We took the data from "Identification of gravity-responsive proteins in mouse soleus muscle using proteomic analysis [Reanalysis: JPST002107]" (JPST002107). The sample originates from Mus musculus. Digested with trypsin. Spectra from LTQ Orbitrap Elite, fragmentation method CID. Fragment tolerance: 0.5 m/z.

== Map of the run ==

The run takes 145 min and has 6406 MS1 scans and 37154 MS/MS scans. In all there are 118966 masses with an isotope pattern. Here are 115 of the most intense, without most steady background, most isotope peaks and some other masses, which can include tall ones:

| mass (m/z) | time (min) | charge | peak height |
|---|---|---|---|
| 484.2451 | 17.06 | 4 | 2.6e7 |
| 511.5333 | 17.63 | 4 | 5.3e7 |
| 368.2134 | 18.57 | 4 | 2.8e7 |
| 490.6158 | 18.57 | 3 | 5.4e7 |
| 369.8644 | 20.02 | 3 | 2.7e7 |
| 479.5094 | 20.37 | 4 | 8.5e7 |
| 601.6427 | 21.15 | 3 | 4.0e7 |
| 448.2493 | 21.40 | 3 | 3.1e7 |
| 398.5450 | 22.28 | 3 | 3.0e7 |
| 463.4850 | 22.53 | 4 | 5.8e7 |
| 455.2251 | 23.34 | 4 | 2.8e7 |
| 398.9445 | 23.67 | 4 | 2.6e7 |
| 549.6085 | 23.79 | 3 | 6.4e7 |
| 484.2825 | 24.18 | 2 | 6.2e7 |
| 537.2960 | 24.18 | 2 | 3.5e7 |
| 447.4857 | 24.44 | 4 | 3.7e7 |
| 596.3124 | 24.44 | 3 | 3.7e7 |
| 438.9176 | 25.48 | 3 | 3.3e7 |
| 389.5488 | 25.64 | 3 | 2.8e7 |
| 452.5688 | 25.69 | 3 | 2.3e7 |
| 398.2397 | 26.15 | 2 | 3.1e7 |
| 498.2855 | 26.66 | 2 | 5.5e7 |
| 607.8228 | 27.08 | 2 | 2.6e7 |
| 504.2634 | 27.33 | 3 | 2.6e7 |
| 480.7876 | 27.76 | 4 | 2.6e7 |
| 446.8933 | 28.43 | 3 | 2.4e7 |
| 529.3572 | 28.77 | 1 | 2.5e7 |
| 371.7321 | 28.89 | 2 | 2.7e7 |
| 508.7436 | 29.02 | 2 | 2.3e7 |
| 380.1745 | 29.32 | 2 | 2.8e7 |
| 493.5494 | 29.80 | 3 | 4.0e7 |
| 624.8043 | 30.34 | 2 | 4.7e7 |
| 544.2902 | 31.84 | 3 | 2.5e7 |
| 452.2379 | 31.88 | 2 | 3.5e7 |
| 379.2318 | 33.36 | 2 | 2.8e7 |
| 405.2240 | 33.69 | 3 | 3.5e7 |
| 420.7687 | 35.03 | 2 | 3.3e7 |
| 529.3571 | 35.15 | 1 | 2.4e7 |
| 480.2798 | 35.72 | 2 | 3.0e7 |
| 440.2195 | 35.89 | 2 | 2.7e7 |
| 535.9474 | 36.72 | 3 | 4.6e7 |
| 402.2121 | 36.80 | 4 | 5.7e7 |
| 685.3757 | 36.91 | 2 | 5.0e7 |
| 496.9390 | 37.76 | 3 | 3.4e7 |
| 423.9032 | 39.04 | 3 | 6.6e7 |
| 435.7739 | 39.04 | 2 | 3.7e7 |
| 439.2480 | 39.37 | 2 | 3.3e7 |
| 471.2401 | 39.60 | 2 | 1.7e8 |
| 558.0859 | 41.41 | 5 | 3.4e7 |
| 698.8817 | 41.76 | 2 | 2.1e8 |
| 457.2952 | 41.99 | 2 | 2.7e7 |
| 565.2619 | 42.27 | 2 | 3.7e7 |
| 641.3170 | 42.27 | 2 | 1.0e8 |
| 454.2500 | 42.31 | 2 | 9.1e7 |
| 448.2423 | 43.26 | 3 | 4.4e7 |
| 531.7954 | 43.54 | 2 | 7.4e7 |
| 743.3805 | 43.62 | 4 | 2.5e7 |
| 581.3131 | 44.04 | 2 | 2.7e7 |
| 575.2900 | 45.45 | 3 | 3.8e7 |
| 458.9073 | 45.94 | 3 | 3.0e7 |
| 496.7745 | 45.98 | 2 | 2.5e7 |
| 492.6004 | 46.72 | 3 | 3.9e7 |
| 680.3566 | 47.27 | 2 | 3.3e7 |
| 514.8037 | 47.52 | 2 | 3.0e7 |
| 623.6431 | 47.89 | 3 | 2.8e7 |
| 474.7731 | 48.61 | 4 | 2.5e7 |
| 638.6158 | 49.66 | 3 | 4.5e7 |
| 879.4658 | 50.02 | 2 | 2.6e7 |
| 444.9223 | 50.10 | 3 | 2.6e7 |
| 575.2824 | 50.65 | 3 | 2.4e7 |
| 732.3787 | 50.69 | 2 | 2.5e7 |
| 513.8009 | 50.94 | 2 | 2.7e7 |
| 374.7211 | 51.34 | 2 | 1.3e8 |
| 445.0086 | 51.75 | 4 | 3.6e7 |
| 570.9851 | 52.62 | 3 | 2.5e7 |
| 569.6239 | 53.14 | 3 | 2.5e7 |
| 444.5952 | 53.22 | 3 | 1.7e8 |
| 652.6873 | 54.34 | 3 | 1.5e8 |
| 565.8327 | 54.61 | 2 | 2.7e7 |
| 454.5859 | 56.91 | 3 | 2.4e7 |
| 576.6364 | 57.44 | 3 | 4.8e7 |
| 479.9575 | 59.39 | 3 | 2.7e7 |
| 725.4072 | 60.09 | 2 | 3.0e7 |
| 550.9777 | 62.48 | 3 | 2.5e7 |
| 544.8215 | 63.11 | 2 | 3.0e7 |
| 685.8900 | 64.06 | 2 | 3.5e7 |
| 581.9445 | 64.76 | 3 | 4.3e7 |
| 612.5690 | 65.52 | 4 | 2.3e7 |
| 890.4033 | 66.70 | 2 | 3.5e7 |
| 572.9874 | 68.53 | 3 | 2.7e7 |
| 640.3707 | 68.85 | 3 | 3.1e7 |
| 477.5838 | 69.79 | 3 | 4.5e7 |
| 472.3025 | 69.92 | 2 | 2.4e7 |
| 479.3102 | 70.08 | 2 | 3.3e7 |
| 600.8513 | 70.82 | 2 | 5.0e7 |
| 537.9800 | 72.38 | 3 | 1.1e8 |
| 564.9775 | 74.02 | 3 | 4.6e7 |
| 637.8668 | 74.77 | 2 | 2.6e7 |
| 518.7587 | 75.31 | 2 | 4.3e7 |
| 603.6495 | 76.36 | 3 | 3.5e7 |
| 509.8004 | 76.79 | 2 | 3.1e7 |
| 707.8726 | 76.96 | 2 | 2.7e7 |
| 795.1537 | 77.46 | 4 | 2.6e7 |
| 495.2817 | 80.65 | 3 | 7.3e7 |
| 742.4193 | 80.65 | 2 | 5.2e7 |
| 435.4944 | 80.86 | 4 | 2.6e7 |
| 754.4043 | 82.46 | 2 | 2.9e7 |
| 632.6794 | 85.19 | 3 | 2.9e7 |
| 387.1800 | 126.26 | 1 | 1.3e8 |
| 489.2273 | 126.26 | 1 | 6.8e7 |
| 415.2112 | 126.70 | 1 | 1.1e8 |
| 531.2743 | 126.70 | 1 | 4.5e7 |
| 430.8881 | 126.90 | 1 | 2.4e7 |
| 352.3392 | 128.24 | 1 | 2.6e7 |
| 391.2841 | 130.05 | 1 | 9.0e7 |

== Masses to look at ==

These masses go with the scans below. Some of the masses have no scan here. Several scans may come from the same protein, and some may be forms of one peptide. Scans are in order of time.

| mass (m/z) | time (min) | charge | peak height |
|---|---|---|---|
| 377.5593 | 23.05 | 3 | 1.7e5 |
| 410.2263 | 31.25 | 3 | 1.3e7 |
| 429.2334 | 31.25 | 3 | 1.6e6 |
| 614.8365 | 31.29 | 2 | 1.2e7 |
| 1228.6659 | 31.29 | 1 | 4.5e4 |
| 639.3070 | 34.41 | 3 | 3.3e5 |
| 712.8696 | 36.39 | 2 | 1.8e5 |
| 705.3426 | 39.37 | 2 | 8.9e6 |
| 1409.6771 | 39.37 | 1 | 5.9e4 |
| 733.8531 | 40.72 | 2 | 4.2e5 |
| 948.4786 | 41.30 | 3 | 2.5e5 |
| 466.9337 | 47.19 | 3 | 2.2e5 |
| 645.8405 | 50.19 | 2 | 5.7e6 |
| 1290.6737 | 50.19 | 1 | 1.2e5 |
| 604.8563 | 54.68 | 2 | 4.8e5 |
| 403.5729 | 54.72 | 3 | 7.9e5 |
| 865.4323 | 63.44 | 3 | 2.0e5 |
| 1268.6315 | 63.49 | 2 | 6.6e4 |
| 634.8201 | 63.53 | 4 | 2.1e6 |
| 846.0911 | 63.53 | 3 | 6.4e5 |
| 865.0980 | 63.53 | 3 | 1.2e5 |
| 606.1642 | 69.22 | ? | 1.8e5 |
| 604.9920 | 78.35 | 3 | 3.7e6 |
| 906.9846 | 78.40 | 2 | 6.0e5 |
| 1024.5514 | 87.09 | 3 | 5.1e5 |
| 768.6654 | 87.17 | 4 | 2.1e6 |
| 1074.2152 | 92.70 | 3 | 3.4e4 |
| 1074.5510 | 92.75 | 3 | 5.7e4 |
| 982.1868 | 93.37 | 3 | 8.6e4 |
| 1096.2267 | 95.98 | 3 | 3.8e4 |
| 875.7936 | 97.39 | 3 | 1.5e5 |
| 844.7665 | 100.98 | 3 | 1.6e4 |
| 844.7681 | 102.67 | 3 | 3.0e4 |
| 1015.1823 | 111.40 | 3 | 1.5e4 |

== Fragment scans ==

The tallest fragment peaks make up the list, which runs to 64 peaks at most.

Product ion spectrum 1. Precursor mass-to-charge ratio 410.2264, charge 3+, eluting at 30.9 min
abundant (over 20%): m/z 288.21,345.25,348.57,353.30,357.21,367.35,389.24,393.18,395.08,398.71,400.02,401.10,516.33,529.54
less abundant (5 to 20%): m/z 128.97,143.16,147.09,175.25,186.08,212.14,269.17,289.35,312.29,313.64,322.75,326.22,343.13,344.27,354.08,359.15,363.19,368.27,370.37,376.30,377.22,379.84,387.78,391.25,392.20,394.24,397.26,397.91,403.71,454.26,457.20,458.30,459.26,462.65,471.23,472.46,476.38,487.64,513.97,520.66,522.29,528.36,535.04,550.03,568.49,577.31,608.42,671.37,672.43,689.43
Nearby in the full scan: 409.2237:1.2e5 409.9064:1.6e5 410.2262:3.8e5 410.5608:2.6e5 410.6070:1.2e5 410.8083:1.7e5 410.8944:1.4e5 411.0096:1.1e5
Peak assignments: 175.25: y1, 288.21: y2, 401.10: y3, 516.33: y4, 322.75: y5^2, 379.84: y6^2, 522.29: y9^2, 186.08: b2, 357.21: b7^2, 313.64: y5-18^2, 454.26: b5-17, 471.23: b5 or b9^2
ID: GKLDGNQDLIR (prob. 99%)
Protein: Isocitrate dehydrogenase [NADP], mitochondrial (Idh2, P54071)

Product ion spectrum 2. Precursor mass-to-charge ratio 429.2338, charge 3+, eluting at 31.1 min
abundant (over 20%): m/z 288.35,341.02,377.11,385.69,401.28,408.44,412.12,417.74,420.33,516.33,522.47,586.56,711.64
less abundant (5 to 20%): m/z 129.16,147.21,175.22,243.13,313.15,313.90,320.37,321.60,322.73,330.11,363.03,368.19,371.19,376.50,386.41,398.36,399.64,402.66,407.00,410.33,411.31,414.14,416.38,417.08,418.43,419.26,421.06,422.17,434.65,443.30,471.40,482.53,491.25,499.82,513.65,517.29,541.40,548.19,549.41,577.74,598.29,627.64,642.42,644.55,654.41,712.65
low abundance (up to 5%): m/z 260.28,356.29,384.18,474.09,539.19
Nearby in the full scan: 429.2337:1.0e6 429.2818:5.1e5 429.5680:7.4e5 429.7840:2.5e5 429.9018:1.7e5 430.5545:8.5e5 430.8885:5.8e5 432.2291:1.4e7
Compared with scan 1, the neutral mass is about 57.02 Da heavier. Shared peaks include that scan's y1, y2, y3, y4, y5^2 and y9^2. Shifted by that mass, divided by the ion's charge: that scan's b2 to 243.13, b7^2 to 385.69, y6^2 to 408.44 (y7^2 here).
Peak assignments: 175.22: y1, 288.35: y2, 401.28: y3, 516.33: y4, 644.55: y5, 322.73: y5^2, 408.44: y7^2, 522.47: y9^2, 586.56: y10^2, 243.13: b2, 356.29: b3, 471.40: b4, 642.42: b6, 385.69: b7^2, 499.82: b9^2, 443.30: b8^2 or a4, 517.29: y4 isotope
ID: (+57.02)-GKLDGNQDLIR (prob. 50%); or GK(+57.02)LDGNQDLIR (prob. 30%); or other (prob. 20%)
The doubt is over which residue is modified.
Protein: Isocitrate dehydrogenase [NADP], mitochondrial (Idh2, P54071)

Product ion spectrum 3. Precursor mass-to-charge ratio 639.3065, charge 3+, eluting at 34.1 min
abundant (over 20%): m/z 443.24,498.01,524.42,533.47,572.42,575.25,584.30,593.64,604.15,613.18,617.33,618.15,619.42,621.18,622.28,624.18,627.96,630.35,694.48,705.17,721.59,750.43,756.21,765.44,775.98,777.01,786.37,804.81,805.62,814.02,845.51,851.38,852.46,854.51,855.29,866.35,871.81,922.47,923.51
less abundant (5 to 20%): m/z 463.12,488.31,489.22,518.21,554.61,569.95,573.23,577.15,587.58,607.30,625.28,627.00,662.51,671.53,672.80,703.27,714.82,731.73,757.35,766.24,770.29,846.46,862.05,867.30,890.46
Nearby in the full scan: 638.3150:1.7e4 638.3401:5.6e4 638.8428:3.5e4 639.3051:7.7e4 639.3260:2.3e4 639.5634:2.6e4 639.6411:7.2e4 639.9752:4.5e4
Peak assignments: 488.31: y4, 750.43: y6, 851.38: y7, 922.47: y8, 607.30: y10^2, 671.53: y11^2, 575.25: b5, 703.27: b6, 866.35: b7, 498.01: b8^2, 533.47: b9^2, 714.82: b12^2, 814.02: b14^2, 871.81: b15^2, 852.46: y7 isotope, 867.30: b7 isotope, 923.51: y8 isotope
ID: (+57.02)-HAHGDQYKATDFVVDR (prob. 35%); or HAH(+57.02)GDQYKATDFVVDR (prob. 25%); or HAHGD(+57.02)QYKATDFVVDR (prob. 10%); or H(+57.02)AHGDQYKATDFVVDR (prob. 5%); or other (prob. 25%)
The doubt is over which residue is modified.
Protein: Isocitrate dehydrogenase [NADP], mitochondrial (Idh2, P54071), if the peptide is right

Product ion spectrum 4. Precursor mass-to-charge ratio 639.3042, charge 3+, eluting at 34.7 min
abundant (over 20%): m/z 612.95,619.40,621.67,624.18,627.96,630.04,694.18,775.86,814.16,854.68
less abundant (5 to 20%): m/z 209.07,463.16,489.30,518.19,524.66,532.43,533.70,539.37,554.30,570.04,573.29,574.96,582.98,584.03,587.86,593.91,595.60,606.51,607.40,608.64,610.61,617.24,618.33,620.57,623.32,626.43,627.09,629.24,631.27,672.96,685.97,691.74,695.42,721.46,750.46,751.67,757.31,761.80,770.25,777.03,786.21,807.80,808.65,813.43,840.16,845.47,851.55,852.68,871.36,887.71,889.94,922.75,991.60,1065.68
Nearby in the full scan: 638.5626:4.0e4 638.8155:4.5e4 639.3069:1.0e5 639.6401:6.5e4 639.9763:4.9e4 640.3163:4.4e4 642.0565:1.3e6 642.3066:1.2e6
Peak assignments: 750.46: y6, 851.55: y7, 554.30: y9^2, 757.31: y12^2, 786.21: y13^2, 854.68: y14^2, 570.04: y14^3, 889.94: y15^2, 593.91: y15^3, 209.07: b2, 518.19: b5, 1065.68: b9, 533.70: b9^2, 584.03: b10^2, 814.16: b14^2, 871.36: b15^2, 617.24: y5-18, 845.47: y14-18^2, 629.24: b6-17, 618.33: y5-17 or a6, 852.68: y7 isotope
ID: HAHGDQYK(+57.02)ATDFVVDR (prob. 65%); or other (prob. 35%)
Protein: Isocitrate dehydrogenase [NADP], mitochondrial (Idh2, P54071), if the peptide is right

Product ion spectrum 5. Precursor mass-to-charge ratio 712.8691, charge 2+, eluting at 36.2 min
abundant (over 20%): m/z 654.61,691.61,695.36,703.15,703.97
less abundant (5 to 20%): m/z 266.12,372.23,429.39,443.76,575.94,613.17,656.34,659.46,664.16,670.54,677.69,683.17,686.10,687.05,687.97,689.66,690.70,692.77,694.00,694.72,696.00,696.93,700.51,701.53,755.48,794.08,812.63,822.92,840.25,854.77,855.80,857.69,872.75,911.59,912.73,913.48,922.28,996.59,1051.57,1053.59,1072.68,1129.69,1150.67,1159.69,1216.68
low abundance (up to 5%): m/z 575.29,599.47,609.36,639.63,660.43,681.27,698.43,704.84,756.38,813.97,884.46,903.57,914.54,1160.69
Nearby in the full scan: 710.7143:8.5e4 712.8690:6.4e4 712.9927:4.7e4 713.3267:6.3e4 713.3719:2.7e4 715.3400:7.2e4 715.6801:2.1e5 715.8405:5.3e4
Peak assignments: -
ID: unassigned

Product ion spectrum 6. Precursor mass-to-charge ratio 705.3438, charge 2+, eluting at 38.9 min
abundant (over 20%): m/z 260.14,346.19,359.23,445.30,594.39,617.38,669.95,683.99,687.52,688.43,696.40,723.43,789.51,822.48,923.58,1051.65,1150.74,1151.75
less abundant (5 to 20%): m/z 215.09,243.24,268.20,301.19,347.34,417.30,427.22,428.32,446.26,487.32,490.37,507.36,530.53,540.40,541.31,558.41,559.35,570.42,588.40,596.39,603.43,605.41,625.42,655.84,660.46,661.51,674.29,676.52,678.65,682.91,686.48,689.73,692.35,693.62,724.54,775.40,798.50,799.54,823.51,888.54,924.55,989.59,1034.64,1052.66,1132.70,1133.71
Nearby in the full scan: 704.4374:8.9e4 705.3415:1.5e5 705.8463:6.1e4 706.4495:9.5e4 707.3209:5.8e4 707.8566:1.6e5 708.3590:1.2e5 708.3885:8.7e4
Peak assignments: 507.36: y5, 594.39: y6, 723.43: y7, 822.48: y8, 923.58: y9, 1051.65: y10, 1150.74: y11, 260.14: b2, 359.23: b3, 487.32: b4, 588.40: b5, 687.52: b6, 490.37: y5-17, 1132.70: y11-18, 243.24: b2-17, 570.42: b5-18, 798.50: b7-18, 696.40: prec-18^2, 688.43: b6 isotope, 724.54: y7 isotope, 823.51: y8 isotope, 924.55: y9 isotope, 1052.66: y10 isotope, 1151.75: y11 isotope
ID: VC(+57.02)VQTVESGAMTK (prob. 99%)
Protein: Isocitrate dehydrogenase [NADP], mitochondrial (Idh2, P54071)

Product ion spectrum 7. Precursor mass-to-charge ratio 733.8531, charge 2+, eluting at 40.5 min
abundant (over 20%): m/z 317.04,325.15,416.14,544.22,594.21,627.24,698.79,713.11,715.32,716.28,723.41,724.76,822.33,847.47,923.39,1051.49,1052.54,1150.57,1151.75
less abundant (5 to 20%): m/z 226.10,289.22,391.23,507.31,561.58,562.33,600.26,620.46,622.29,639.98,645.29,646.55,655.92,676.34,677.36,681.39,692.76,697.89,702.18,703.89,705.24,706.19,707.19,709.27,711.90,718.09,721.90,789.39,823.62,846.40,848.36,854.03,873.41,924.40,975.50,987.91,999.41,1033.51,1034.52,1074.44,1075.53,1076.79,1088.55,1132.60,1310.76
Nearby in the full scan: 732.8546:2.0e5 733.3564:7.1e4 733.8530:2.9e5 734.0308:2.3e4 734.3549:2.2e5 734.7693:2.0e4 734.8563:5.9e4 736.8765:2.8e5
Compared with scan 6, the neutral mass is about 57.02 Da heavier. Recurring here: scan 6's y5, y6, y7, y8, y9, y10 and y11. Shifted by that mass: scan 6's b2 to 317.04, b3 to 416.14, b4 to 544.22, b5 to 645.29.
Peak assignments: 507.31: y5, 594.21: y6, 723.41: y7, 822.33: y8, 923.39: y9, 1051.49: y10, 1150.57: y11, 655.92: y12^2, 317.04: b2, 416.14: b3, 544.22: b4, 645.29: b5, 873.41: b7, 1088.55: b10, 1033.51: y10-18, 627.24: b5-18, 999.41: b9-18, 724.76: prec-18^2, 924.40: y9 isotope, 1052.54: y10 isotope, 1151.75: y11 isotope
ID: (+57.02)-VC(+57.02)VQTVESGAMTK (prob. 85%); or other (prob. 15%)
Protein: Isocitrate dehydrogenase [NADP], mitochondrial (Idh2, P54071)

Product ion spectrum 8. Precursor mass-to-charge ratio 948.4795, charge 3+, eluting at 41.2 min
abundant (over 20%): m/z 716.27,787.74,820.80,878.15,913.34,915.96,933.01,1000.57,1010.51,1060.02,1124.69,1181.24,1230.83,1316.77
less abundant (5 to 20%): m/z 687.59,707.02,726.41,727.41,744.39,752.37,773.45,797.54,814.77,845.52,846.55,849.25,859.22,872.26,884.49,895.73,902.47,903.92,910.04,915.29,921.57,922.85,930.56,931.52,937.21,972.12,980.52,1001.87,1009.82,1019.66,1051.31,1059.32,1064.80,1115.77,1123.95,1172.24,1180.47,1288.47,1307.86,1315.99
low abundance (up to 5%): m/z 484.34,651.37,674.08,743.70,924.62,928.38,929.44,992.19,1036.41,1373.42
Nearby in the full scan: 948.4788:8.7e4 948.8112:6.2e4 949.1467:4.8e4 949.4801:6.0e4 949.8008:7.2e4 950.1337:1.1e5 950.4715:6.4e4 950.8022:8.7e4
Peak assignments: 716.27: y6, 845.52: y7, 687.59: y11^2, 884.49: y14^2, 913.34: y15^2, 1009.82: y16^2, 1180.47: y19^2, 787.74: y19^3, 484.34: b5, 726.41: b7, 1019.66: b9, 1064.80: b18^2, 903.92: y15-18^2, 820.80: y13^2 or y20^3, 878.15: y22^3 or b15^2, 1123.95: y18^2 or b19-18^2, 846.55: y7 isotope
ID: VLGDVIEVH(+57.02)GKHEERQDEHGFISR (prob. 60%); or other (prob. 40%)
Protein: Alpha-crystallin B chain (Cryab, P23927), if the peptide is right

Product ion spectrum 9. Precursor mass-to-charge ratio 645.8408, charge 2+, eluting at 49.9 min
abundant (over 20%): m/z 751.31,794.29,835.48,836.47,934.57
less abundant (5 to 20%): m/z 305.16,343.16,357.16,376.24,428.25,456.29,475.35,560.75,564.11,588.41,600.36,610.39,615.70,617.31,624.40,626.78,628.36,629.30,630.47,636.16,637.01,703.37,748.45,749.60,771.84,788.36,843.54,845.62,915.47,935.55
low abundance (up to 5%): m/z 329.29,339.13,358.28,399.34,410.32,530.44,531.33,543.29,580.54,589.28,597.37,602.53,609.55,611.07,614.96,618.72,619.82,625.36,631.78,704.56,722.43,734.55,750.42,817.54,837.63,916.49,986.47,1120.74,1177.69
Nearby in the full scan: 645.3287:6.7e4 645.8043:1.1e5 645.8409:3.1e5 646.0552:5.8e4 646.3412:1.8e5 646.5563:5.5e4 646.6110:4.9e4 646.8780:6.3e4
Peak assignments: 305.16: y3, 376.24: y4, 475.35: y5, 588.41: y6, 748.45: y7, 835.48: y8, 934.57: y9, 1120.74: y11, 1177.69: y12, 357.16: b4, 456.29: b5, 543.29: b6, 703.37: b7, 915.47: b9, 986.47: b10, 817.54: y8-18, 339.13: b4-18, 329.29: a4, 428.25: a5, 788.36: a8, 637.01: prec-18^2, 704.56: b7 isotope, 749.60: y7 isotope, 836.47: y8 isotope, 935.55: y9 isotope
ID: LGGEVSC(+57.02)LVAGTK (prob. 99%)
Protein: Electron transfer flavoprotein subunit alpha, mitochondrial (Etfa, Q99LC5)

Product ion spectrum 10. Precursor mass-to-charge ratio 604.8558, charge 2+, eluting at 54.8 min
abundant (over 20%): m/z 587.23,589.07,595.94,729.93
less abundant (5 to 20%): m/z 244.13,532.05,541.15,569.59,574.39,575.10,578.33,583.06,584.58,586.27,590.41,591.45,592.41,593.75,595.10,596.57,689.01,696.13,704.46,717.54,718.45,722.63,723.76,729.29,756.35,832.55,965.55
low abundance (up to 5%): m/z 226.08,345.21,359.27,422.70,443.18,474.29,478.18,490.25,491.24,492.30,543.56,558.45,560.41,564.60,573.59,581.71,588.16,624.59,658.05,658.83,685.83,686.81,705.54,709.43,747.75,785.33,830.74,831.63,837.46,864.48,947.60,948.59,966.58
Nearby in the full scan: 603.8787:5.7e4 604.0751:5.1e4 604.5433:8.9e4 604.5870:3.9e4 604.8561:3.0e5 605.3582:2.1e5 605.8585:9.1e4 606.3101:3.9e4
Peak assignments: 244.13: y2, 345.21: y3, 492.30: y4, 591.45: y5, 704.46: y6, 832.55: y7, 541.15: y9^2, 569.59: y10^2, 717.54: b7, 864.48: b8, 965.55: b9, 474.29: y4-18, 574.39: y5-17, 947.60: b9-18, 590.41: a6, 532.05: b10^2 or y9-18^2, 595.94: prec-18^2, 592.41: y5 isotope, 705.54: y6 isotope, 966.58: b9 isotope
ID: AGTFKLVFTPK (prob. 99%)
Protein: Isocitrate dehydrogenase [NADP], mitochondrial (Idh2, P54071)

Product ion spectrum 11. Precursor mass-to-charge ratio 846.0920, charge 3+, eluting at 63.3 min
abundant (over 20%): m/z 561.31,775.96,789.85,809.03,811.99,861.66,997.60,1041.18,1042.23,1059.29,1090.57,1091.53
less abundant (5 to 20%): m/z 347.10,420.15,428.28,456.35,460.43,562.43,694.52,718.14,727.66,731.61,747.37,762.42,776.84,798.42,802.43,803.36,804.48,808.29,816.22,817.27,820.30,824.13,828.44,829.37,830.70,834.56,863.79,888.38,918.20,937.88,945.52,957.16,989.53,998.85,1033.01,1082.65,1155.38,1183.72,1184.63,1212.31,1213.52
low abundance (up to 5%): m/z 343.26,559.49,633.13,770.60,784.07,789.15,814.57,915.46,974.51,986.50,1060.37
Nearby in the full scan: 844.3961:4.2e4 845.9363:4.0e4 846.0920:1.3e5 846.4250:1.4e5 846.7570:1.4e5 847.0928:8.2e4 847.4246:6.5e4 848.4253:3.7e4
Relative to scan 9, this peptide measures about 1245.59 Da heavier. Recurring here: that scan's b5, b9 and b10.
Peak assignments: 420.15: y3, 762.42: y6, 989.53: y8, 747.37: y12^2, 775.96: y13^2, 997.60: y17^2, 1041.18: y18^2, 1090.57: y19^2, 1155.38: y20^2, 1183.72: y21^2, 789.85: y21^3, 1212.31: y22^2, 456.35: b5, 816.22: b8, 915.46: b9, 986.50: b10, 1059.29: b20^2, 798.42: b8-18, 829.37: b16-18^2, 802.43: y14-18^2 or y22-18^3
ID: LGGEVSC(+57.02)LVAGTKC(+57.02)DKVVQDLC(+57.02)K (prob. 99%)
Protein: Electron transfer flavoprotein subunit alpha, mitochondrial (Etfa, Q99LC5)

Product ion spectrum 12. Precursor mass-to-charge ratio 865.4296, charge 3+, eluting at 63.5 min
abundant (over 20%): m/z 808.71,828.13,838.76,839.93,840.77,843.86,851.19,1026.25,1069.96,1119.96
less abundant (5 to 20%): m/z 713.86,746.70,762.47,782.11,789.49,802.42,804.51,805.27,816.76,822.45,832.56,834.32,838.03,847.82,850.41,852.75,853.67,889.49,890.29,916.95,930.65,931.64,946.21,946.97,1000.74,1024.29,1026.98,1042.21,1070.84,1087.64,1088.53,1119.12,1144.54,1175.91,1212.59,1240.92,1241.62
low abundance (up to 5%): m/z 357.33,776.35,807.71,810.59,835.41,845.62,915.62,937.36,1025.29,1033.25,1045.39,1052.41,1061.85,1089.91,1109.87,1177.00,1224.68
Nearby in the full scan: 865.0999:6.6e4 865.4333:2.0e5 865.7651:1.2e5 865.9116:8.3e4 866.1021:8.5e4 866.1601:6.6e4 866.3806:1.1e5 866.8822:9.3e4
Peak assignments: 762.47: y6, 776.35: y12^2, 890.29: y15^2, 1026.98: y17^2, 1069.96: y18^2, 1119.96: y19^2, 1212.59: y21^2, 1240.92: y22^2, 828.13: y22^3, 357.33: b4, 915.62: b9, 916.95: b17^2, 1224.68: b22^2
ID: LGGEVSC(+57.02)LVAGTKC(+57.02)DK(+58.01)VVQDLC(+57.02)K (prob. 35%); or LGGEVSC(+57.02)LVAGTK(+58.01)C(+57.02)DKVVQDLC(+57.02)K (prob. 35%); or other (prob. 30%)
The doubt is over which residue is modified.
Protein: Electron transfer flavoprotein subunit alpha, mitochondrial (Etfa, Q99LC5), if the peptide is right

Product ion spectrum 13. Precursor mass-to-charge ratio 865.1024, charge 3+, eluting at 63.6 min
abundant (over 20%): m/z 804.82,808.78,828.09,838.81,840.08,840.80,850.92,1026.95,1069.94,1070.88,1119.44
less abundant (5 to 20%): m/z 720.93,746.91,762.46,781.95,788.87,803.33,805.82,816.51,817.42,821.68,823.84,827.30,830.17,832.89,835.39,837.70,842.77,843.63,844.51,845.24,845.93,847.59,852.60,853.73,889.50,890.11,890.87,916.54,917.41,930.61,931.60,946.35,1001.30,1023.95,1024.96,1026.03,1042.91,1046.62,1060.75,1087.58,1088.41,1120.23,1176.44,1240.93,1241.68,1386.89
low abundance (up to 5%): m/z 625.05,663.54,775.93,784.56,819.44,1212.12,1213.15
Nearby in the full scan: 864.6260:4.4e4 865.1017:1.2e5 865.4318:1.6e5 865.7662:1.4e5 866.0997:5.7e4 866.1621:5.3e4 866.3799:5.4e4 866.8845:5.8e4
Relative to scan 11, this peptide measures about 57.03 Da heavier. The peaks in common include scan 11's y6. Moved by the same mass, divided by the ion's charge: that scan's b20^2 to 1087.58, y8 to 1046.62, y12^2 to 775.93, y13^2 to 804.82, y17^2 to 1026.03.
Peak assignments: 762.46: y6, 1046.62: y8, 775.93: y12^2, 804.82: y13^2, 840.08: y14^2, 889.50: y15^2, 946.35: y16^2, 1026.03: y17^2, 1069.94: y18^2, 1119.44: y19^2, 1212.12: y21^2, 808.78: y21^3, 1240.93: y22^2, 916.54: b17^2, 1087.58: b20^2, 844.51: y7-17, 1060.75: y18-18^2
ID: LGGEVSC(+57.02)LVAGTKC(+57.02)DK(+57.02)VVQDLC(+57.02)K (prob. 50%); or LGGEVSC(+57.02)LVAGTK(+57.02)C(+57.02)DKVVQDLC(+57.02)K (prob. 10%); or LGGEVSC(+57.02)LVAGTKC(+57.02)DKVVQD(+57.02)LC(+57.02)K (prob. 5%); or other (prob. 35%)
The doubt is over which residue is modified.
Protein: Electron transfer flavoprotein subunit alpha, mitochondrial (Etfa, Q99LC5), if the peptide is right

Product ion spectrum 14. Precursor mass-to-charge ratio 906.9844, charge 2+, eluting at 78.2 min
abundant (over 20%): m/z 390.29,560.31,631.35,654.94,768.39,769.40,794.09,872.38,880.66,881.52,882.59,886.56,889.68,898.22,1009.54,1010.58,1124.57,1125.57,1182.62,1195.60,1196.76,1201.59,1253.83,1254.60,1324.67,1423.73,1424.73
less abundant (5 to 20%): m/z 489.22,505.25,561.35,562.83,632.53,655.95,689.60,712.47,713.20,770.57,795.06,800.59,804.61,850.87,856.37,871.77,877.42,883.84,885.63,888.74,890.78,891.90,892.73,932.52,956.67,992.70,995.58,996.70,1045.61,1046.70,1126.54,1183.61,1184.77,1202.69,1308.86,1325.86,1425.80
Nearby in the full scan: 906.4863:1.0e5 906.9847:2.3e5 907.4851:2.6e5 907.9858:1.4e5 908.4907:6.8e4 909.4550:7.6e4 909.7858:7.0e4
Peak assignments: 489.22: y5, 560.31: y6, 631.35: y7, 768.39: y8, 881.52: y9, 1009.54: y10, 1124.57: y11, 562.83: y11^2, 1195.60: y12, 654.94: y13^2, 1423.73: y14, 794.09: y15^2, 505.25: b4, 932.52: b8, 1045.61: b9, 1182.62: b10, 1324.67: b12, 390.29: y4 or b3, 712.47: y14^2 or b13^2, 898.22: prec-18^2, 561.35: y6 isotope, 632.53: y7 isotope, 769.40: y8 isotope, 882.59: y9 isotope, 1010.58: y10 isotope, 1046.70: b9 isotope, 1125.57: y11 isotope, 1183.61: b10 isotope, 1196.76: y12 isotope, 1325.86: b12 isotope, 1424.73: y14 isotope
ID: LLYDLADQLHAAVGASR (prob. 99%)
Protein: Electron transfer flavoprotein subunit alpha, mitochondrial (Etfa, Q99LC5)

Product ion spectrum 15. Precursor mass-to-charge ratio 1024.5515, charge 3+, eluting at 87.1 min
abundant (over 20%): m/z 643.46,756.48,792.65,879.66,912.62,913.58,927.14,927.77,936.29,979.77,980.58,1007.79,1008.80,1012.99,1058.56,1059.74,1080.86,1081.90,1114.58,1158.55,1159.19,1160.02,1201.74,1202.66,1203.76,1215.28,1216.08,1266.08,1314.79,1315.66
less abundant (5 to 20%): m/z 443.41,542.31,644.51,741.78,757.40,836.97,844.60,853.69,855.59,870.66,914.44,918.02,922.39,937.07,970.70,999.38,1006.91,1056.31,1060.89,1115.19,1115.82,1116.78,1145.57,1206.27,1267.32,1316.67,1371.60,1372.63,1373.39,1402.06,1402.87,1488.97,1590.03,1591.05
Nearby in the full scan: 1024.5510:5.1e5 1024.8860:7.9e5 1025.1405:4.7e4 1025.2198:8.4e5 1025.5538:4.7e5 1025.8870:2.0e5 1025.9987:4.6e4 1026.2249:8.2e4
Peak assignments: 443.41: y4, 542.31: y5, 643.46: y6, 756.48: y7, 855.59: y8, 912.62: y9, 1114.58: y11, 1201.74: y12, 1314.79: y13, 1488.97: y15, 1590.03: y16, 1007.79: y20^2, 844.60: b7, 1058.56: b9, 792.65: b14^2, 879.66: b16^2, 936.29: b17^2, 979.77: b18^2, 1080.86: b20^2, 1158.55: b22^2, 1215.28: b23^2, 1266.08: b24^2, 1315.66: b25^2, 1056.31: y21-18^2, 870.66: b16-18^2, 927.14: b17-18^2, 970.70: b18-18^2, 1206.27: b23-18^2, 644.51: y6 isotope, 757.40: y7 isotope, 913.58: y9 isotope, 1059.74: b9 isotope, 1202.66: y12 isotope, 1591.05: y16 isotope
ID: KYRIPADVDPLTITSSLSSDGVLTVNGPR (prob. 99%)
Protein: Alpha-crystallin B chain (Cryab, P23927)

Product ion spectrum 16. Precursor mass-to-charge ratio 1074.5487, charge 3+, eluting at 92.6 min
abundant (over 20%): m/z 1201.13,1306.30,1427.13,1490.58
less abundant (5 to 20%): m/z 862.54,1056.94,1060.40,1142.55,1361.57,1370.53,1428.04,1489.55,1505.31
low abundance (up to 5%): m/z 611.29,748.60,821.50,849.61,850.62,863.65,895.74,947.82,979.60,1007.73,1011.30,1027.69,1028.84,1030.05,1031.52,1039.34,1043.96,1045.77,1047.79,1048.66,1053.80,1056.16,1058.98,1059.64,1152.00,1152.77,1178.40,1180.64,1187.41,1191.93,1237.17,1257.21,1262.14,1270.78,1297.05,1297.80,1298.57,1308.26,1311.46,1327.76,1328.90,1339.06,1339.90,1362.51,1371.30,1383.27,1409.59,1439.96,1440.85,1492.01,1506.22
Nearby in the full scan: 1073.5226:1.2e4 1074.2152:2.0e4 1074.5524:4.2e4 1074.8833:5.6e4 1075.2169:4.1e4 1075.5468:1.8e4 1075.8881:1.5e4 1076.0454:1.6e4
Peak assignments: 1201.13: y21^2, 1306.30: y23^2, 1370.53: y24^2, 1427.13: y25^2, 1505.31: y27^2, 611.29: b6, 821.50: b8, 1237.17: b22^2, 1489.55: b27^2, 1361.57: y24-18^2
ID: VIGVLEPLPPEDYTKLEFSDETFGSN(+0.98)VPK (prob. 40%); or other (prob. 60%)
Protein: Elongation factor G, mitochondrial (Gfm1, Q8K0D5), if the peptide is right

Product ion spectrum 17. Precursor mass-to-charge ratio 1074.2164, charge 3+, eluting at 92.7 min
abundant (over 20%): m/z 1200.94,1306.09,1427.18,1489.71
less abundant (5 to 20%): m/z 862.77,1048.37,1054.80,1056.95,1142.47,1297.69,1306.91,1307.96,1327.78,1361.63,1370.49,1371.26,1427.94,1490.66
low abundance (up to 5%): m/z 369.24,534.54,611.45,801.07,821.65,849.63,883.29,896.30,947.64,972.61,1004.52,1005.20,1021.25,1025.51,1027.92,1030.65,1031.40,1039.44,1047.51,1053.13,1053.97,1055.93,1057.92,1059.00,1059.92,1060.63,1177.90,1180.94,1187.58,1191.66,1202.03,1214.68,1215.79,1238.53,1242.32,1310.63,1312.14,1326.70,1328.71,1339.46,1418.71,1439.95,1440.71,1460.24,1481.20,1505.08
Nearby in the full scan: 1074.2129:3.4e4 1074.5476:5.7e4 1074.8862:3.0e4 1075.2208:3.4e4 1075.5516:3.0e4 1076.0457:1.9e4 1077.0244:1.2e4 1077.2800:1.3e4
Peak assignments: 1327.78: y12, 1200.94: y21^2, 1306.09: y23^2, 1370.49: y24^2, 1427.18: y25^2, 1505.08: y27^2, 611.45: b6, 821.65: b8, 883.29: b16^2, 947.64: b17^2, 1021.25: b18^2, 1339.46: b24^2, 1489.71: b27^2, 1361.63: y24-18^2 or y24-17^2, 1328.71: y12 isotope
ID: VIGVLEPLPPEDYTKLEFSDETFGSNVPK (prob. 99%)
Protein: Elongation factor G, mitochondrial (Gfm1, Q8K0D5)

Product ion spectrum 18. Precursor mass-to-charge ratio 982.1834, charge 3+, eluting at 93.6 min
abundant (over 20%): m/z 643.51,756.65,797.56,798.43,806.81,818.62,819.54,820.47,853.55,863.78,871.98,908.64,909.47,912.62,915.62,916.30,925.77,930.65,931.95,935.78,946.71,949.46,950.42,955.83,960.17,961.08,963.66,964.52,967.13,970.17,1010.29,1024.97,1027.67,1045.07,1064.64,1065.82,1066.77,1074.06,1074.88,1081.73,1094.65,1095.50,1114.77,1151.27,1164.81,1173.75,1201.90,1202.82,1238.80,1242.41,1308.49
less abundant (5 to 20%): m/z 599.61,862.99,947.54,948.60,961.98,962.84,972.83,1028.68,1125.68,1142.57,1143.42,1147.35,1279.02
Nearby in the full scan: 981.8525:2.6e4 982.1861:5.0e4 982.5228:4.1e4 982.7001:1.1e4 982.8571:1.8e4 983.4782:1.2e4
Peak assignments: 643.51: y6, 756.65: y7, 930.65: b8, 871.98: b16^2, 915.62: b17^2, 1045.07: b20^2, 1094.65: b21^2, 1151.27: b22^2, 1308.49: b25^2, 806.81: b15-18^2, 912.62: y9 or b8-18, 1027.67: y10 or b9, 1114.77: y11 or y22^2, 1201.90: y12 or b23^2
ID: YRIPADVDPLTITSSLSSDGVLTVNGPR with an M+1 precursor (prob. 40%); or other (prob. 60%)
Protein: Alpha-crystallin B chain (Cryab, P23927), if the peptide is right

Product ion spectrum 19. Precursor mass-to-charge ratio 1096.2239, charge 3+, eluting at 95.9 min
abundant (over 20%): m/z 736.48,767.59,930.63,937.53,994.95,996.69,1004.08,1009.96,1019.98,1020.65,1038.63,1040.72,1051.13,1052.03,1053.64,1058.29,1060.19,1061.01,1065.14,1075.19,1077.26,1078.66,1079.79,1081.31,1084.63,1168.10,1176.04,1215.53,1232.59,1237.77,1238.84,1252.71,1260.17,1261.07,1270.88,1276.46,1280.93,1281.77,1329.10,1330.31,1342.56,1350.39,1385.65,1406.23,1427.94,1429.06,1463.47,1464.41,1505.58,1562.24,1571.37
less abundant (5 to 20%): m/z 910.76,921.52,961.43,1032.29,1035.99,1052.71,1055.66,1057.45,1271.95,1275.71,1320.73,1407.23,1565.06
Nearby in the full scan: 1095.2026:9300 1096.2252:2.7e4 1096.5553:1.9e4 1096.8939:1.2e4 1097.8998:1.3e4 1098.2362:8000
Peak assignments: 736.48: y6, 1053.64: y9, 1280.93: y11, 1427.94: y12, 1565.06: y13, 1075.19: y18^2, 1176.04: y20^2, 1232.59: y21^2, 1261.07: y22^2, 1020.65: y27^3, 1058.29: y28^3, 767.59: b7, 937.53: b9, 1237.77: b12, 930.63: b17^2, 1004.08: b18^2, 1061.01: b19^2, 1276.46: b23^2, 1406.23: b25^2, 1505.58: b27-18^2, 996.69: y26^3 or a10, 1281.77: y11 isotope, 1429.06: y12 isotope
ID: DLAGC(+57.02)IHGLSNVKLN(+0.98)EHFLNTTDFLDTIK (prob. 75%); or DLAGC(+57.02)IHGLSN(+0.98)VKLNEHFLNTTDFLDTIK (prob. 10%); or DLAGC(+57.02)IHGLSNVKLNEHFLN(+0.98)TTDFLDTIK (prob. 5%)
The doubt is over which residue is modified.
Protein: Isocitrate dehydrogenase [NADP], mitochondrial (Idh2, P54071)

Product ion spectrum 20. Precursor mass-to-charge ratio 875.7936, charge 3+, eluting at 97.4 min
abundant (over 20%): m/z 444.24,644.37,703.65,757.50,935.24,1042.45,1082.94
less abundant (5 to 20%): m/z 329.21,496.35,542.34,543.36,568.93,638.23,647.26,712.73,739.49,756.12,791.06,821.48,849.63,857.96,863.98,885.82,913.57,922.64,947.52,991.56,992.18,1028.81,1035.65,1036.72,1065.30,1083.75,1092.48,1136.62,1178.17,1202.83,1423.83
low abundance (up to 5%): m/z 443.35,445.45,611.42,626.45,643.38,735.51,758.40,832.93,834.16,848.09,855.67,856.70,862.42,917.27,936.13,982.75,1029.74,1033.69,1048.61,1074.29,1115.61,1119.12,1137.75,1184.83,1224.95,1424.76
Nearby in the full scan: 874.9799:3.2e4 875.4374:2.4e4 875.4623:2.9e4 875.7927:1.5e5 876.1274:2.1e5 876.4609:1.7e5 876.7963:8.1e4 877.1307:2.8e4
Peak assignments: 329.21: y3, 444.24: y4, 543.36: y5, 644.37: y6, 757.50: y7, 913.57: y9, 1115.61: y11, 496.35: b5, 611.42: b6, 821.48: b8, 922.64: b9, 1035.65: b10, 1136.62: b11, 568.93: b11^2, 1423.83: b14, 756.12: b15^2, 885.82: b18^2, 935.24: b19^2, 991.56: b20^2, 1042.45: b21^2, 626.45: y6-18, 739.49: y7-18, 703.65: b14-18^2, 848.09: b17-18^2, 982.75: b20-18^2, 1082.94: b22-18^2, 758.40: y7 isotope, 1036.72: b10 isotope, 1137.75: b11 isotope, 1424.76: b14 isotope
ID: IPADVDPLTITSSLSSDGVLTVN(+0.98)GPR (prob. 90%)
Protein: Alpha-crystallin B chain (Cryab, P23927)

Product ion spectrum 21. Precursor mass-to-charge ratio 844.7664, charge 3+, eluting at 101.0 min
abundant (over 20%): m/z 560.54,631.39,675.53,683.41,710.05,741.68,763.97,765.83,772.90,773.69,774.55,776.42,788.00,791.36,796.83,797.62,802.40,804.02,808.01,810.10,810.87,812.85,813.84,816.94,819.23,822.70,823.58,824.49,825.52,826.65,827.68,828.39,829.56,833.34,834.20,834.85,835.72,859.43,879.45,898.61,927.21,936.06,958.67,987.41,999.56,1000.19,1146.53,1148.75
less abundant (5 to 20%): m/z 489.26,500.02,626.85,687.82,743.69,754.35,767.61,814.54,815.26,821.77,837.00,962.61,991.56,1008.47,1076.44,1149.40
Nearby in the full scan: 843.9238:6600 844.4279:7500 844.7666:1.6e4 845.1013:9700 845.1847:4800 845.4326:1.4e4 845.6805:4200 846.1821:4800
Peak assignments: 489.26: y5, 560.54: y6, 631.39: y7, 825.52: y8, 626.85: y12^2, 683.41: y13^2, 822.70: y15^2, 999.56: y18^2, 776.42: b7, 987.41: b17^2
ID: SGENFKLLYDLADQLH(+57.02)AAVGASR (prob. 40%); or other (prob. 60%)
Protein: Electron transfer flavoprotein subunit alpha, mitochondrial (Etfa, Q99LC5), if the peptide is right

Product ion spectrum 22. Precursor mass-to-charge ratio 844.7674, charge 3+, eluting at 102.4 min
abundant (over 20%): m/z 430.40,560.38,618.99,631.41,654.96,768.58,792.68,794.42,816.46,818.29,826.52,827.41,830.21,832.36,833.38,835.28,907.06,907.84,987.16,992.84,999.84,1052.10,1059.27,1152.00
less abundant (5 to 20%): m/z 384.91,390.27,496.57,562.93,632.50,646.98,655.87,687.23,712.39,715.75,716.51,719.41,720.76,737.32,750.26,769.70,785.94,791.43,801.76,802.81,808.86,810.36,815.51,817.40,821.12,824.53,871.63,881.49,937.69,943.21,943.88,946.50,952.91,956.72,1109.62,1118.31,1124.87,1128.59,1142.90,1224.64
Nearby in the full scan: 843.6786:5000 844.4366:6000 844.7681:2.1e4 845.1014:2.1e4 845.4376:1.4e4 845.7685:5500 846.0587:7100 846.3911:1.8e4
Compared with scan 14, this peptide measures about 719.33 Da heavier. Shared peaks include scan 14's y6, y7, y8, y9, y11^2 and y13^2. Moved by the same mass: that scan's b4 to 1224.64 (b10 here).
Peak assignments: 390.27: y4, 560.38: y6, 631.41: y7, 768.58: y8, 384.91: y8^2, 881.49: y9, 562.93: y11^2, 654.96: y13^2, 712.39: y14^2, 907.06: y17^2, 999.84: y18^2, 833.38: b7, 946.50: b8, 1109.62: b9, 1224.64: b10, 826.52: b14^2, 987.16: b17^2, 815.51: b7-18, 632.50: y7 isotope, 769.70: y8 isotope
ID: SGENFK(+57.02)LLYDLADQLHAAVGASR (prob. 65%); or (+57.02)-SGENFKLLYDLADQLHAAVGASR (prob. 15%); or SGE(+57.02)NFKLLYDLADQLHAAVGASR (prob. 5%); or other (prob. 15%)
The doubt is over which residue is modified.
Protein: Electron transfer flavoprotein subunit alpha, mitochondrial (Etfa, Q99LC5)

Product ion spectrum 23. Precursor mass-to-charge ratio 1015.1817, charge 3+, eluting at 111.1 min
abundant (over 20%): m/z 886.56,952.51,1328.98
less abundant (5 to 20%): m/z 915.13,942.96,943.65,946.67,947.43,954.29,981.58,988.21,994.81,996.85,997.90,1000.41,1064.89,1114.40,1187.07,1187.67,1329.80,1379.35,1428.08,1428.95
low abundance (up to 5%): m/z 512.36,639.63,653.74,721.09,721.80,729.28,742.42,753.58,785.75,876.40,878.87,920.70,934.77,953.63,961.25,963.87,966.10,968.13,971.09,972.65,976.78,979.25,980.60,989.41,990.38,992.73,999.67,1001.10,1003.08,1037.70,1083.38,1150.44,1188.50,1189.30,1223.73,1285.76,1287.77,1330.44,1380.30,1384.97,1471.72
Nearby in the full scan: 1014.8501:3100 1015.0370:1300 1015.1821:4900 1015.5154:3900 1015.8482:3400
Peak assignments: 942.96: y17^2, 1187.07: y21^2, 1328.98: y24^2, 886.56: y24^3, 1379.35: y25^2, 1428.08: y26^2, 952.51: y26^3
ID: TSPTPSVFVELGEEELEAVTARPEAVER with an M+1 precursor (prob. 30%); or other (prob. 70%)
Protein: Bcl-2-like protein 13 (Bcl2l13, P59017), if the peptide is right

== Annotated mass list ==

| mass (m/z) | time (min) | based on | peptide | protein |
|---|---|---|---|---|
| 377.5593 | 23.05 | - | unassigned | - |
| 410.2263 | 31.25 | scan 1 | GKLDGNQDLIR | Idh2 |
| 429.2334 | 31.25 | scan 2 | (+57.02)-GKLDGNQDLIR (site uncertain) | Idh2 |
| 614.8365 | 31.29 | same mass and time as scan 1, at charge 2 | GKLDGNQDLIR | Idh2 |
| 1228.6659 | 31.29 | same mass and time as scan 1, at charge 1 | GKLDGNQDLIR | Idh2 |
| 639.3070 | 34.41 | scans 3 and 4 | HAHGDQYK(+57.02)ATDFVVDR (uncertain) | Idh2, if the peptide is right |
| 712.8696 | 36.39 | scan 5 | unassigned | - |
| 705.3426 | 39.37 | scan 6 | VC(+57.02)VQTVESGAMTK | Idh2 |
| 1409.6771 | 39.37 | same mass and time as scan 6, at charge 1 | VC(+57.02)VQTVESGAMTK | Idh2 |
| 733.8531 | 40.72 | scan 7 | (+57.02)-VC(+57.02)VQTVESGAMTK | Idh2 |
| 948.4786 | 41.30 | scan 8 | VLGDVIEVH(+57.02)GKHEERQDEHGFISR (uncertain) | Cryab, if the peptide is right |
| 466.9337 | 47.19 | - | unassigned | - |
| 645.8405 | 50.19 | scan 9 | LGGEVSC(+57.02)LVAGTK | Etfa |
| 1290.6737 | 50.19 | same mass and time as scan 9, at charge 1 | LGGEVSC(+57.02)LVAGTK | Etfa |
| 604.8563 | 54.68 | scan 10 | AGTFKLVFTPK | Idh2 |
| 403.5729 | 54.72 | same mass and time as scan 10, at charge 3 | AGTFKLVFTPK | Idh2 |
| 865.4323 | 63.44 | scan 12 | LGGEVSC(+57.02)LVAGTKC(+57.02)DK(+58.01)VVQDLC(+57.02)K (only a guess) | Etfa, if the peptide is right |
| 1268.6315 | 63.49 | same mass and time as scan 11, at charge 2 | LGGEVSC(+57.02)LVAGTKC(+57.02)DKVVQDLC(+57.02)K | Etfa |
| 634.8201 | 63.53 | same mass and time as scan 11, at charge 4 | LGGEVSC(+57.02)LVAGTKC(+57.02)DKVVQDLC(+57.02)K | Etfa |
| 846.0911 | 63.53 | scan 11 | LGGEVSC(+57.02)LVAGTKC(+57.02)DKVVQDLC(+57.02)K | Etfa |
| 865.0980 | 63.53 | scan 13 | LGGEVSC(+57.02)LVAGTKC(+57.02)DK(+57.02)VVQDLC(+57.02)K (uncertain) | Etfa, if the peptide is right |
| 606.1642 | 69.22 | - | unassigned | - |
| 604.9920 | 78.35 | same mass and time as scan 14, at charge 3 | LLYDLADQLHAAVGASR | Etfa |
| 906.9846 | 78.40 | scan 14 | LLYDLADQLHAAVGASR | Etfa |
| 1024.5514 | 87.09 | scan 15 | KYRIPADVDPLTITSSLSSDGVLTVNGPR | Cryab |
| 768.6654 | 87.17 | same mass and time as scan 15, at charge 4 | KYRIPADVDPLTITSSLSSDGVLTVNGPR | Cryab |
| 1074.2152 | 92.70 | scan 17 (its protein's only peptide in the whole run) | VIGVLEPLPPEDYTKLEFSDETFGSNVPK | Gfm1 (rests on one peptide) |
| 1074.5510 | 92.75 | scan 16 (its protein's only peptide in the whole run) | VIGVLEPLPPEDYTKLEFSDETFGSN(+0.98)VPK (only a guess) | Gfm1, if the peptide is right (rests on one peptide) |
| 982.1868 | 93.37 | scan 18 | YRIPADVDPLTITSSLSSDGVLTVNGPR with an M+1 precursor (only a guess) | Cryab, if the peptide is right |
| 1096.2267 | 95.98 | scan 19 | DLAGC(+57.02)IHGLSNVKLN(+0.98)EHFLNTTDFLDTIK (site uncertain) | Idh2 |
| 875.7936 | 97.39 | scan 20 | IPADVDPLTITSSLSSDGVLTVN(+0.98)GPR | Cryab |
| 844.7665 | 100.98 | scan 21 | SGENFKLLYDLADQLH(+57.02)AAVGASR (only a guess) | Etfa, if the peptide is right |
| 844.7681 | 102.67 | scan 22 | SGENFK(+57.02)LLYDLADQLHAAVGASR (site uncertain) | Etfa |
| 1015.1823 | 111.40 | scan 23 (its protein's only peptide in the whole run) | TSPTPSVFVELGEEELEAVTARPEAVER with an M+1 precursor (only a guess) | Bcl2l13, if the peptide is right (rests on one peptide) |

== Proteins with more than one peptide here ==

- Scans 1, 2, 6, 7, 10 and 19: 4 peptides of Isocitrate dehydrogenase [NADP], mitochondrial (Idh2, P54071). These scans cover residues 189-199, 383-393 and 401-442 of its 452 residues. Scans 3 and 4 may belong here too.
- Scans 9, 11, 14 and 22: 4 peptides of Electron transfer flavoprotein subunit alpha, mitochondrial (Etfa, Q99LC5). These scans cover residues 47-69 and 227-249 of its 333 residues. Scans 12, 13 and 21 may belong here too.
- Scans 15 and 20: 2 peptides of Alpha-crystallin B chain (Cryab, P23927). These scans cover residues 121-149 of its 175 residues. Scans 8 and 18 may belong here too.